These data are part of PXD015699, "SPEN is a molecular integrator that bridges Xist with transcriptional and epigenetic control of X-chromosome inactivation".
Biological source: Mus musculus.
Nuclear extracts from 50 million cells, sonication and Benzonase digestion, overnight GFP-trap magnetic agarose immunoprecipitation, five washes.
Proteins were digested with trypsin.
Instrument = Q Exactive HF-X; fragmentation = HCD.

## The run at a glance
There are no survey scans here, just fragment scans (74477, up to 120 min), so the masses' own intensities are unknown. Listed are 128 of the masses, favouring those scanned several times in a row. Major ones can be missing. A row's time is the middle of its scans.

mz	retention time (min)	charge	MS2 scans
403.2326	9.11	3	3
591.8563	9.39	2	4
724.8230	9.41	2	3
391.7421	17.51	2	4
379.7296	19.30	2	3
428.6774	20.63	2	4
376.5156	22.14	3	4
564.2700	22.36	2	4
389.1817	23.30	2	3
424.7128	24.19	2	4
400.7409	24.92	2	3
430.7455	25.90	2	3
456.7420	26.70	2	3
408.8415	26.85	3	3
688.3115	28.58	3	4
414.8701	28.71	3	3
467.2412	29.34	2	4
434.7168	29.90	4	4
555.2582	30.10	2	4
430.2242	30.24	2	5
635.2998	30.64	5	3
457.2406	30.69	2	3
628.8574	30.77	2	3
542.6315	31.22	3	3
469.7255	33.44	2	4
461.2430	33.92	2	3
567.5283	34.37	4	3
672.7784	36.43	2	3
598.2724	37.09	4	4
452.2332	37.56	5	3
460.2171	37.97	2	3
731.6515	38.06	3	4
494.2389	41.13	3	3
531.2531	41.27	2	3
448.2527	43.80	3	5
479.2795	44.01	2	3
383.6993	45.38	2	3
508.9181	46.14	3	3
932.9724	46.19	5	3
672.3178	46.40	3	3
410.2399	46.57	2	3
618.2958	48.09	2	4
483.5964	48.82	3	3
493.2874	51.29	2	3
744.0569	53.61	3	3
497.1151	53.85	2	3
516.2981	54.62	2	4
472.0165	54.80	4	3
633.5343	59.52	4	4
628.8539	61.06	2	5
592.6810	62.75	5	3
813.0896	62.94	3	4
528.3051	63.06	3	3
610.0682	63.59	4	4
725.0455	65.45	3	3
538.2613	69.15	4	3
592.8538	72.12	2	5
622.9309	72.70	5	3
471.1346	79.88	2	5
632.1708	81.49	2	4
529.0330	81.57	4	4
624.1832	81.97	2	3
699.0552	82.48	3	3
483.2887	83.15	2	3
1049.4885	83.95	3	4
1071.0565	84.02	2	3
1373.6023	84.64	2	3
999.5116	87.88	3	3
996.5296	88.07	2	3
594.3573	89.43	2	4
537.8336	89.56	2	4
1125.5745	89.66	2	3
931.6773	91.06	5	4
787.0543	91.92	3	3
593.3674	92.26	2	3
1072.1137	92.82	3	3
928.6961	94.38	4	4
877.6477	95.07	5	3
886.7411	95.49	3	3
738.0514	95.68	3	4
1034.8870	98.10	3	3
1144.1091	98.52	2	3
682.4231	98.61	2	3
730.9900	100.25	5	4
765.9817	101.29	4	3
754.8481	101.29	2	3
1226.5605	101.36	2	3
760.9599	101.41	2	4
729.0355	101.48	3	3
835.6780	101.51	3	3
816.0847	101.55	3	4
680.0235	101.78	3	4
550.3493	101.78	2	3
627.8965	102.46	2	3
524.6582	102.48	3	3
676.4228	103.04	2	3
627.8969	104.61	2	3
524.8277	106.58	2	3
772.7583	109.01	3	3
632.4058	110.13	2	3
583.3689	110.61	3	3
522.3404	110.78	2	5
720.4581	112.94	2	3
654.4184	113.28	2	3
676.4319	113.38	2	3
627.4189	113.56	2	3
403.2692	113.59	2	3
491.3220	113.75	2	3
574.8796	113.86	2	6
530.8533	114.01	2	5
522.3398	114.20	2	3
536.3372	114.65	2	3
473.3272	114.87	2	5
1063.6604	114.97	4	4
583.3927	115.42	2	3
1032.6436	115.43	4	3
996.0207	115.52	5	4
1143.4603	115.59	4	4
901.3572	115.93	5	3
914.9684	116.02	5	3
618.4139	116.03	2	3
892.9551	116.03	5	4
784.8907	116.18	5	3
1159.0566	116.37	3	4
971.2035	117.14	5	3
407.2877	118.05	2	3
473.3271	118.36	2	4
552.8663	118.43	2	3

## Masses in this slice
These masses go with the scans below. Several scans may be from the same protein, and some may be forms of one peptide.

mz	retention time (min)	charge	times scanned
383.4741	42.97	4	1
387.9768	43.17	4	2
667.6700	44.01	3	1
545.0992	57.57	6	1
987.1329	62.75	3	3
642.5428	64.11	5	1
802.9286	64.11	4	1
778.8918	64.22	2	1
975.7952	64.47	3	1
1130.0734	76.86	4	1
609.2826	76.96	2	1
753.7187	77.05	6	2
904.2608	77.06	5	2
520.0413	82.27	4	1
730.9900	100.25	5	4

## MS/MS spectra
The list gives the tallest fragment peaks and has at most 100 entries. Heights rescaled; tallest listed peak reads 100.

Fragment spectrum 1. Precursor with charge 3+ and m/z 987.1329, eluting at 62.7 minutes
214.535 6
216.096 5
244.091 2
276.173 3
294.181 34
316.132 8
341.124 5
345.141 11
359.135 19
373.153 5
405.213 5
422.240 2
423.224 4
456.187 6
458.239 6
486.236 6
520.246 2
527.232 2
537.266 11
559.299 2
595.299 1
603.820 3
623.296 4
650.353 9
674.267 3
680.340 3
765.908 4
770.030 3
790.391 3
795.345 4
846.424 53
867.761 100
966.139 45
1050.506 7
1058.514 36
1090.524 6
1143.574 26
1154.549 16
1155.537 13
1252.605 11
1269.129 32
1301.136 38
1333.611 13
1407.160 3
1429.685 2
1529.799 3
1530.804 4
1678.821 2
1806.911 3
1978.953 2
Proposed sequence: DGWPAM[+15.9949]GIHGDKSQQERDWVLNEFK
Confidence in the match: firm
Protein: Probable ATP-dependent RNA helicase DDX5 (Ddx5, Q61656)
Explained peaks: int. NE (244.09), y2-H2O (276.17), y2 (294.18), int. PAM[+15.9949] (316.13), b3-H2O (341.12), b3 (359.14), int. PAM[+15.9949]G (373.15), y3-H2O (405.21), y3 (423.22), b4 (456.19), int. PAM[+15.9949]GI (486.24), y4-NH3 (520.25), b5 (527.23), y4 (537.27), y9-NH3++ (595.30), y9++ (603.82), int. PAM[+15.9949]GIH (623.30), y5 (650.35), b6 (674.27), y22+++ (867.76), y8 (1050.51), y17++ (1058.51), y19++ (1143.57), b20++ (1155.54), y21++ (1252.61), y22-CH4SO++ (1269.13), y22++ (1301.14), b23++ (1333.61), b24++ (1407.16), y13 (1678.82), y14 (1806.91), y16 (1978.95)

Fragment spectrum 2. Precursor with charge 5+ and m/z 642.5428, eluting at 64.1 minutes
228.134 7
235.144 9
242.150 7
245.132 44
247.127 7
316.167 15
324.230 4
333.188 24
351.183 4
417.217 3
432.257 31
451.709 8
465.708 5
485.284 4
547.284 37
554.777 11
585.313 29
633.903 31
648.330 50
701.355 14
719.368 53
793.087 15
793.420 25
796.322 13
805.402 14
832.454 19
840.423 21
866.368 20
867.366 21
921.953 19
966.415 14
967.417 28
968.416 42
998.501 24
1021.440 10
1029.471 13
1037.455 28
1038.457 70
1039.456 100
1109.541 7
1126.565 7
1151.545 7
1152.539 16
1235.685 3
Proposed sequence: SQQERDWVLNEFKHGKAPILIATDVASR
Confidence in the match: good
Protein: Probable ATP-dependent RNA helicase DDX5 (Ddx5, Q61656)
Explained peaks: int. PIL (324.23), y3 (333.19), y7-H2O++ (351.18), y4 (432.26), b7++ (465.71), y5 (547.28), y6 (648.33), y7-H2O (701.36), y7 (719.37), b20+++ (793.09), b20+++ M+1 (793.42), y8 (832.45), b8 (1029.47)

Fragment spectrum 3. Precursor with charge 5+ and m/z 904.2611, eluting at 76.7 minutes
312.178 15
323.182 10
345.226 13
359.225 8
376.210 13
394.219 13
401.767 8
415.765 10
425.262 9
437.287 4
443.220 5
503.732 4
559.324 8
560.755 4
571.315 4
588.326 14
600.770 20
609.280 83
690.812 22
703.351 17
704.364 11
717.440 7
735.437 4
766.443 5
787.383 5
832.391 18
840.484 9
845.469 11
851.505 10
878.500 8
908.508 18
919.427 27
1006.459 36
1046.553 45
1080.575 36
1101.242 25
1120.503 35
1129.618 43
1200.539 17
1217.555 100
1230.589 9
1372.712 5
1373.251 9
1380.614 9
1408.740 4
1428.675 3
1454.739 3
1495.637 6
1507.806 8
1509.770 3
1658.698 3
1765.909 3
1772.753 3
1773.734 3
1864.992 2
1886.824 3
Proposed sequence: HGKAPILIATDVASRGLDVEDVKFVINYDYPNSSEDYIHR
Confidence in the match: firm
Protein: Probable ATP-dependent RNA helicase DDX5 (Ddx5, Q61656)
Explained peaks: y2 (312.18), b3 (323.18), b7++ (359.23), b4-H2O (376.21), b4 (394.22), b8++ (415.77), y3 (425.26), y8++ (503.73), b11++ (559.32), y9++ (560.76), y4 (588.33), y10-NH3++ (600.77), y10++ (609.28), y11++ (690.81), y5 (703.35), b7 (717.44), y6 (832.39), b18++ (908.51), y7 (919.43), y8 (1006.46), b29+++ (1046.55), y9 (1120.50), b22++ (1129.62), y10-NH3 (1200.54), y10 (1217.56), y11 (1380.61), y12 (1495.64), y13 (1658.70), y14 (1772.75)

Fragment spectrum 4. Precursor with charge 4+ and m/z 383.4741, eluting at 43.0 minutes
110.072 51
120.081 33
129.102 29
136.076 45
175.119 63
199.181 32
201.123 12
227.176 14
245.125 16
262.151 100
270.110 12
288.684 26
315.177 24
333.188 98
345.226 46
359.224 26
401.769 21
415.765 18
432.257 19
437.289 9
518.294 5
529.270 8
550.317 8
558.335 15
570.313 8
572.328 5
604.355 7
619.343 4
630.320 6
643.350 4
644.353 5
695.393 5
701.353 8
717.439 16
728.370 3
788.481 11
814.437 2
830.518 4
Compared with scan 3, this peptide measures about 2986.40 Da lighter. Shared peaks include that scan's b7, b7++ and b8++.
Proposed sequence: HGKAPILIATD[-18.0106]VASR
Confidence in the match: fair
Could also be: HGKAPILIAT[-18.0106]DVASR - speculative
The fragments leave the site open.
Protein: Probable ATP-dependent RNA helicase DDX5 (Ddx5, Q61656)
Explained peaks (top candidate): immonium H (110.07), y1 (175.12), int. IL-CO (199.18), int. IL (227.18), y2-NH3 (245.13), y2 (262.15), int. ATD[-18.0106] (270.11), y3-H2O (315.18), y3 (333.19), b7++ (359.22), b8++ (415.77), y4 (432.26), y5 (529.27), b11++ (550.32), b6 (604.36), y6 (630.32), y7 (701.35), b7 (717.44), y8 (814.44), b8 (830.52)

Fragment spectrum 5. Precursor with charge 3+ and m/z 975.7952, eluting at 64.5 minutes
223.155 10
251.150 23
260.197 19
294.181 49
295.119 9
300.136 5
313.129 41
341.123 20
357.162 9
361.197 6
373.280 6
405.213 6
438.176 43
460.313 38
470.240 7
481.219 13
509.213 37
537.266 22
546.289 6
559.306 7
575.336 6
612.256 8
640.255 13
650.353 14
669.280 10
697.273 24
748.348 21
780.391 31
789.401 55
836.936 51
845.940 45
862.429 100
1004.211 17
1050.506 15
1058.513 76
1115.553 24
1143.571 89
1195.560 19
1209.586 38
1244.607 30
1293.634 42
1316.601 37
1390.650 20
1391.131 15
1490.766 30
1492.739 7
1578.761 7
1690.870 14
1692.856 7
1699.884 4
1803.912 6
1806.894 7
Proposed sequence: D[-18.0106]GWPAMGIHGDKSQQERDWVLNEFK
Confidence in the match: tentative
Protein: Probable ATP-dependent RNA helicase DDX5 (Ddx5, Q61656), if the peptide is right
Explained peaks: int. IH-CO (223.16), int. IH (251.15), y2 (294.18), int. PAM (300.14), a3 (313.13), b3 (341.12), y3-H2O (405.21), b4 (438.18), int. PAMGI (470.24), a5 (481.22), b5 (509.21), y4 (537.27), a6 (612.26), b6 (640.26), y5 (650.35), a7 (669.28), b7 (697.27), y8 (1050.51), y17++ (1058.51), y19++ (1143.57), y21++ (1244.61), b23++ (1316.60), y14 (1806.89)

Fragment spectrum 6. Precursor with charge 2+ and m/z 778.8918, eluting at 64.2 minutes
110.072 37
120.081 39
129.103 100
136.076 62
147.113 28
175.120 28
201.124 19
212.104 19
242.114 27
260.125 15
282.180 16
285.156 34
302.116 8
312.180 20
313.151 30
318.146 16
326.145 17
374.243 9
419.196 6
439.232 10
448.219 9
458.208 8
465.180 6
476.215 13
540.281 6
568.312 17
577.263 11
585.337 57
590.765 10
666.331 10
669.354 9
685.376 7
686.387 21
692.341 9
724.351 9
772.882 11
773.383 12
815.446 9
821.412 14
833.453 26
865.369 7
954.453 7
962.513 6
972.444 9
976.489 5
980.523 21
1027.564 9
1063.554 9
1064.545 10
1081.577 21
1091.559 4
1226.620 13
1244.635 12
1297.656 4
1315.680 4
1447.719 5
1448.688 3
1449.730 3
Proposed sequence: TGTAYT[-18.0106]FFTPNNIK
Confidence in the match: speculative
Could also be: T[-18.0106]GTAYTFFTPNNIK - speculative; TGT[-18.0106]AYTFFTPNNIK - speculative
The fragments leave the site open.
Protein: Probable ATP-dependent RNA helicase DDX5 (Ddx5, Q61656), if the peptide is right
Explained peaks (top candidate): immonium F (120.08), y1-H2O (129.10), immonium Y (136.08), y1 (147.11), int. PN (212.10), b3-H2O (242.11), b3 (260.13), b4-H2O (313.15), int. AYT[-18.0106] (318.15), int. PNN (326.15), y3 (374.24), int. TAYT[-18.0106] (419.20), int. PNNI (439.23), b5-H2O (476.22), y5-NH3 (568.31), b6 (577.26), y5 (585.34), y6-NH3 (669.35), y6 (686.39), y7-H2O (815.45), y7 (833.45), y8-H2O (962.51), b9 (972.44), y8 (980.52), y9 (1063.55), y10 (1226.62), y11 (1297.66)

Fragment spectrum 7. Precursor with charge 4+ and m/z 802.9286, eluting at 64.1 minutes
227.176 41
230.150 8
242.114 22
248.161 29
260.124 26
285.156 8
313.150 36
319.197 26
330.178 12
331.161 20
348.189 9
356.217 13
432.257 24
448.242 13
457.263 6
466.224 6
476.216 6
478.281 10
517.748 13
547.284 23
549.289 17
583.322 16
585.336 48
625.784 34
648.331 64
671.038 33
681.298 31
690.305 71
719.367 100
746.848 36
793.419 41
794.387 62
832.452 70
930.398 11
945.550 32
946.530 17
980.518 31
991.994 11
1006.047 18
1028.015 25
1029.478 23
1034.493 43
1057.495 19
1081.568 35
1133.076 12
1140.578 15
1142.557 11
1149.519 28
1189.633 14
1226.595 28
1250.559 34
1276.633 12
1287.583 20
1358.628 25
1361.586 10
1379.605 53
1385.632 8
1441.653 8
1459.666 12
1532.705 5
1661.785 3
Same neutral mass as scan 2, in a different charge state and at about the same time. Shared peaks include scan 2's b8, y4, y5, y6, y7 and y8.
Proposed sequence: SQQERDWVLNEFKHGKAPILIATDVASR
Confidence in the match: good
Protein: Probable ATP-dependent RNA helicase DDX5 (Ddx5, Q61656)
Explained peaks: y4 (432.26), y5 (547.28), y6 (648.33), y7 (719.37), y8 (832.45), b7 (930.40), y9 (945.55), b16++ (991.99), b8 (1029.48), b9 (1142.56), b11 (1385.63), b12 (1532.71)

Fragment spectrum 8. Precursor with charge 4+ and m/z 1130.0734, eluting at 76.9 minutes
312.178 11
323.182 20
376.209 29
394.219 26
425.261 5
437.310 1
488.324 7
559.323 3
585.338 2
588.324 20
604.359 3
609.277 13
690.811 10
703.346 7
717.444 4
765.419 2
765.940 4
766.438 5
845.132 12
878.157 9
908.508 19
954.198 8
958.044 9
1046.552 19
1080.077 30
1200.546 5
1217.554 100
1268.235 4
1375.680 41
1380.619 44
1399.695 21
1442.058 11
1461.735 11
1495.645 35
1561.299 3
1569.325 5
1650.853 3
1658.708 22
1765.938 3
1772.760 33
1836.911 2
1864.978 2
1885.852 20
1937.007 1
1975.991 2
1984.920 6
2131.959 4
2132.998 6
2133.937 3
Same neutral mass as scan 3, in a different charge state and at about the same time. The peaks in common include scan 3's y5, y10, y10++, y11, y11++, y12, y13 and y14.
Proposed sequence: HGKAPILIATDVASRGLDVEDVKFVINYDYPNSSEDYIHR
Confidence in the match: firm
Protein: Probable ATP-dependent RNA helicase DDX5 (Ddx5, Q61656)
Explained peaks: y2 (312.18), b3 (323.18), b4-H2O (376.21), b4 (394.22), y3 (425.26), int. PILI (437.31), int. KFVI (488.32), b11++ (559.32), y4 (588.32), b6 (604.36), y10++ (609.28), y11++ (690.81), y5 (703.35), b7 (717.44), b15++ (765.94), b15++ M+1 (766.44), b24+++ (845.13), b25+++ (878.16), b18++ (908.51), b19++ (958.04), b29+++ (1046.55), b21++ (1080.08), y10 (1217.55), y11 (1380.62), y12 (1495.65), b29++ (1569.33), b30++ (1650.85), y13 (1658.71), y14 (1772.76), y15 (1885.85), y16 (1984.92), y17 (2131.96)

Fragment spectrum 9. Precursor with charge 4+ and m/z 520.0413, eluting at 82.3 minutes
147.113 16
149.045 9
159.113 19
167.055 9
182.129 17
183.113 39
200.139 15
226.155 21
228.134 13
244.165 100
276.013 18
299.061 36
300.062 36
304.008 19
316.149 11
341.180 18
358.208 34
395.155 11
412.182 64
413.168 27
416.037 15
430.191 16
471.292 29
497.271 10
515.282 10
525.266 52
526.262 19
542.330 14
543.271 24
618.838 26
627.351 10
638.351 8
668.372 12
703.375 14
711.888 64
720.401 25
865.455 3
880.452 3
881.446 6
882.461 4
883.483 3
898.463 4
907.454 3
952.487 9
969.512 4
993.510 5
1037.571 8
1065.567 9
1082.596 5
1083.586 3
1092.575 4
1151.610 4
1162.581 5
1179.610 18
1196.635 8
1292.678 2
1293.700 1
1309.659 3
Proposed sequence: unknown

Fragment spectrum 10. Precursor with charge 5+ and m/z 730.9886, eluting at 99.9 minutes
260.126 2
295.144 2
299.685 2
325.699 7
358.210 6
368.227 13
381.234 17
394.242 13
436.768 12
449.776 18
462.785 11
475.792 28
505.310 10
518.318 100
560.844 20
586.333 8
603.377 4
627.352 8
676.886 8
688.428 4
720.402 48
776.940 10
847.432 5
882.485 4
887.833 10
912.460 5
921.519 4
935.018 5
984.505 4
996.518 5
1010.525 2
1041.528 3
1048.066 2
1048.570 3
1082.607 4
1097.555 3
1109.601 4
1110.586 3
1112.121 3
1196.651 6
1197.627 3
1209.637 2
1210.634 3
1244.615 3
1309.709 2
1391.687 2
Proposed sequence: TGTAYTFFTPNNIKQVSDLISVLREANQAINPK
Confidence in the match: good
Protein: Probable ATP-dependent RNA helicase DDX5 (Ddx5, Q61656)
Explained peaks: b3 (260.13), y3 (358.21), y11++ (627.35), y12++ (676.89), y13++ (720.40), y14++ (776.94), y16-NH3++ (882.49), y24+++ (887.83), y25+++ (921.52), y9 (984.51), b19-NH3++ (1041.53), y19++ (1048.07), y19++ M+1 (1048.57), b20-H2O++ (1097.56), y20++ (1112.12)

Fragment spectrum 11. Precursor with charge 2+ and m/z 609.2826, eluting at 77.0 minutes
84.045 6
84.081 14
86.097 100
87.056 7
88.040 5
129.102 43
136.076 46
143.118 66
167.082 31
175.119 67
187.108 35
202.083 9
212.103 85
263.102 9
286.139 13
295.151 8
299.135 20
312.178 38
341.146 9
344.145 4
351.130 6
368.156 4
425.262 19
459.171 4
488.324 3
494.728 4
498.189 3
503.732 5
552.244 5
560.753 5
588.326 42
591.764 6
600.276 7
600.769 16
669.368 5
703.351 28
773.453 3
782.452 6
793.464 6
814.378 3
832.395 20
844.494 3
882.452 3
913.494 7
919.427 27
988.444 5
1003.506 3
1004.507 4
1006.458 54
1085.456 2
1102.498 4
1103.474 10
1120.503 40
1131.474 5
Relative to scan 8, this peptide measures about 3299.71 Da lighter. Recurring here: that scan's y2, y3, y4 and y5.
Proposed sequence: PNSSEDYIHR
Confidence in the match: firm
Protein: Probable ATP-dependent RNA helicase DDX5 (Ddx5, Q61656)
Explained peaks: immonium E-H2O (84.05), immonium L/I (86.10), immonium N (87.06), immonium D (88.04), immonium Y (136.08), y1 (175.12), int. NS (202.08), b2 (212.10), y2-NH3 (295.15), b3 (299.14), y2 (312.18), b4-H2O (368.16), y3 (425.26), y8-H2O++ (494.73), y8++ (503.73), y9-NH3++ (552.24), y9++ (560.75), y4 (588.33), p-H2O++ (600.28), p-NH3++ (600.77), y5 (703.35), y6-H2O (814.38), y6 (832.40), y7 (919.43), y8-H2O (988.44), y8 (1006.46), y9-H2O (1102.50), y9-NH3 (1103.47), y9 (1120.50)

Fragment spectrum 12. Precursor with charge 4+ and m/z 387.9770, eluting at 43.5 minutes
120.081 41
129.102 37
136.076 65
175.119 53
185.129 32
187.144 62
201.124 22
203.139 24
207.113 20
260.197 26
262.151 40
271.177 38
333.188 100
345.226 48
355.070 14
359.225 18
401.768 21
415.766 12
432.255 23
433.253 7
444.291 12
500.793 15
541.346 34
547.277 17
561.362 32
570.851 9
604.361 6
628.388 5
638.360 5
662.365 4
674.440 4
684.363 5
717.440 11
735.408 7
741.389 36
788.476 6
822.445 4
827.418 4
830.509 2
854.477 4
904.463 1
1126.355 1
Against scan 2, this peptide measures about 1659.80 Da lighter. Shared peaks include scan 2's y3, y4 and y5.
Proposed sequence: HGKAPILIATDVASR
Confidence in the match: firm
Protein: Probable ATP-dependent RNA helicase DDX5 (Ddx5, Q61656)
Explained peaks: y1 (175.12), y2 (262.15), y3 (333.19), b7++ (359.23), b8++ (415.77), y4 (432.26), y5 (547.28), b6 (604.36), b7 (717.44)

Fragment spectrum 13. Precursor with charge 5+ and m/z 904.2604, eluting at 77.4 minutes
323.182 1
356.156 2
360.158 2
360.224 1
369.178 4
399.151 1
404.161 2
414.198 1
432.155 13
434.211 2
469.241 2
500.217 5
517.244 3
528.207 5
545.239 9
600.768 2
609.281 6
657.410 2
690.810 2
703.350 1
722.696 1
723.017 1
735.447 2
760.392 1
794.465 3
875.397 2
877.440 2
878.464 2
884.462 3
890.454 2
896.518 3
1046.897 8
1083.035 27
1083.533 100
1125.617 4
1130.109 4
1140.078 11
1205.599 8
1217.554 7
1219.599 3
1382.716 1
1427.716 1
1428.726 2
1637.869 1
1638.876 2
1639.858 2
Same neutral mass as scan 8, at another charge. Recurring here: that scan's b3, y5, y10, y10++ and y11++.
Proposed sequence: HGKAPILIATDVASRGLDVEDVKFVINYDYPNSSEDYIHR
Confidence in the match: tentative
Protein: Probable ATP-dependent RNA helicase DDX5 (Ddx5, Q61656), if the peptide is right
Explained peaks: b3 (323.18), y10-NH3++ (600.77), y10++ (609.28), y11++ (690.81), y5 (703.35), y10 (1217.55)
Another precursor seems to contribute: DGQMLPGEDEPLHALVTANTMENVK, charge 3, m/z 903.77; its peaks: y3 (360.22), b4 (432.16), b5 (545.24), y15 (1637.87)

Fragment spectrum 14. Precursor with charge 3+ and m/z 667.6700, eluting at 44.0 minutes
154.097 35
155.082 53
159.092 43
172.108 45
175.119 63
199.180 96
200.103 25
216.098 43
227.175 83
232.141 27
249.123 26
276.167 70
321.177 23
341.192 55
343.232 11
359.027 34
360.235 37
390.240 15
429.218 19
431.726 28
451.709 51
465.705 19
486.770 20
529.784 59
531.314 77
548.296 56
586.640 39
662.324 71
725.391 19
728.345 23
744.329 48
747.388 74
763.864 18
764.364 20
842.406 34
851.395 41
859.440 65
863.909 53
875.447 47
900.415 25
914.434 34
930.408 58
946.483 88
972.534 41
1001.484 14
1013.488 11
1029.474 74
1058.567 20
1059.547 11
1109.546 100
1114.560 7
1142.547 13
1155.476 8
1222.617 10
Against scan 7, this peptide measures about 1207.70 Da lighter. Shared peaks include that scan's b7, b8 and b9.
Proposed sequence: SQQERDWVLNEFKHGK
Confidence in the match: good
Protein: Probable ATP-dependent RNA helicase DDX5 (Ddx5, Q61656)
Explained peaks: immonium W (159.09), b2 (216.10), y3 (341.19), b7++ (465.71), y8++ (486.77), b6 (744.33), y7-NH3 (842.41), y7 (859.44), b7 (930.41), y8 (972.53), a8 (1001.48), b8 (1029.47), a9 (1114.56), b9 (1142.55)

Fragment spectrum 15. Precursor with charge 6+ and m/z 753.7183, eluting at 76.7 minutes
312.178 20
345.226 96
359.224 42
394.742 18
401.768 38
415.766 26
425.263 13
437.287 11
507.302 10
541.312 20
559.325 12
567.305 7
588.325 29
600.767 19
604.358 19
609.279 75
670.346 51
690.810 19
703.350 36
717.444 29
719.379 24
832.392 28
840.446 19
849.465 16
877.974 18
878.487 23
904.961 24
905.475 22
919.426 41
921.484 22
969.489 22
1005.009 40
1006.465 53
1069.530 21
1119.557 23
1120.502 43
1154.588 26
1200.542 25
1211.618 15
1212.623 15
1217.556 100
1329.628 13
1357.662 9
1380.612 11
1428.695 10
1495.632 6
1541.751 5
Same neutral mass as scan 8, at another charge and at about the same time. Shared peaks include that scan's y3, y4, y5, y10, y10++, y11, y11++ and y12.
Proposed sequence: HGKAPILIATDVASRGLDVEDVKFVINYDYPNSSEDYIHR
Confidence in the match: good
Protein: Probable ATP-dependent RNA helicase DDX5 (Ddx5, Q61656)
Explained peaks: y2 (312.18), b7++ (359.22), b8++ (415.77), y3 (425.26), b11++ (559.33), y4 (588.33), y10-NH3++ (600.77), b6 (604.36), y10++ (609.28), y11++ (690.81), y5 (703.35), b7 (717.44), y6 (832.39), y7 (919.43), y8 (1006.47), y9 (1120.50), y10-NH3 (1200.54), y10 (1217.56), y11 (1380.61), y12 (1495.63)

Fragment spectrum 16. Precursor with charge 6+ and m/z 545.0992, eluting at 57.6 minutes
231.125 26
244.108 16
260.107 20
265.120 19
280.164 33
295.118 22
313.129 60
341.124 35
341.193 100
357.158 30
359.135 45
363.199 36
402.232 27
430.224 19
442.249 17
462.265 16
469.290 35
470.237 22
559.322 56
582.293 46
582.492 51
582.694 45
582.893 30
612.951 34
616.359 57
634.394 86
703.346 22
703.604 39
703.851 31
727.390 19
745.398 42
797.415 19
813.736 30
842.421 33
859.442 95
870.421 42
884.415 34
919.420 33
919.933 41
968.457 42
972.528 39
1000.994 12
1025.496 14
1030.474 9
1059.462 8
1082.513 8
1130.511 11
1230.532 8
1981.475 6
Against scan 14, the neutral mass is about 1264.56 Da heavier. The peaks in common include scan 14's y3, y7 and y8.
Proposed sequence: DGWPAMGIHGDKSQQERDWVLNEFKHGK
Confidence in the match: good
Protein: Probable ATP-dependent RNA helicase DDX5 (Ddx5, Q61656)
Explained peaks: int. AMG (260.11), b3-H2O (341.12), y3 (341.19), int. PAMG (357.16), b3 (359.14), y7++ (430.22), y4 (469.29), y5 (616.36), y6-H2O (727.39), y6 (745.40), y7-NH3 (842.42), y7 (859.44), y8 (972.53), y16++ (1000.99)

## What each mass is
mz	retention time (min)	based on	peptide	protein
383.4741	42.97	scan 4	HGKAPILIATD[-18.0106]VASR (site uncertain)	Ddx5
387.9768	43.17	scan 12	HGKAPILIATDVASR	Ddx5
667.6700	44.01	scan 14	SQQERDWVLNEFKHGK	Ddx5
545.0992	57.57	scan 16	DGWPAMGIHGDKSQQERDWVLNEFKHGK	Ddx5
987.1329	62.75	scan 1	DGWPAM[+15.9949]GIHGDKSQQERDWVLNEFK	Ddx5
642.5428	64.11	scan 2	SQQERDWVLNEFKHGKAPILIATDVASR	Ddx5
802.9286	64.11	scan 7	SQQERDWVLNEFKHGKAPILIATDVASR	Ddx5
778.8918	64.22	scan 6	TGTAYT[-18.0106]FFTPNNIK (only a guess)	Ddx5, if the peptide is right
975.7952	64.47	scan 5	D[-18.0106]GWPAMGIHGDKSQQERDWVLNEFK (only a guess)	Ddx5, if the peptide is right
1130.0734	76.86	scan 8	HGKAPILIATDVASRGLDVEDVKFVINYDYPNSSEDYIHR	Ddx5
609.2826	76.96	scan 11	PNSSEDYIHR	Ddx5
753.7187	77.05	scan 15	HGKAPILIATDVASRGLDVEDVKFVINYDYPNSSEDYIHR	Ddx5
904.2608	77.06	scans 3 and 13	HGKAPILIATDVASRGLDVEDVKFVINYDYPNSSEDYIHR	Ddx5
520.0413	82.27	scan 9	unlabelled	-
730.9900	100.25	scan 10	TGTAYTFFTPNNIKQVSDLISVLREANQAINPK	Ddx5

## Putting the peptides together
- Scans 1, 2, 3, 4, 7, 8, 10, 11, 12, 14, 15 and 16: 8 peptides of Probable ATP-dependent RNA helicase DDX5 (Ddx5, Q61656). These scans cover residues 364-428 and 438-470 of its 614 residues. Scans 5, 6 and 13 may belong here too.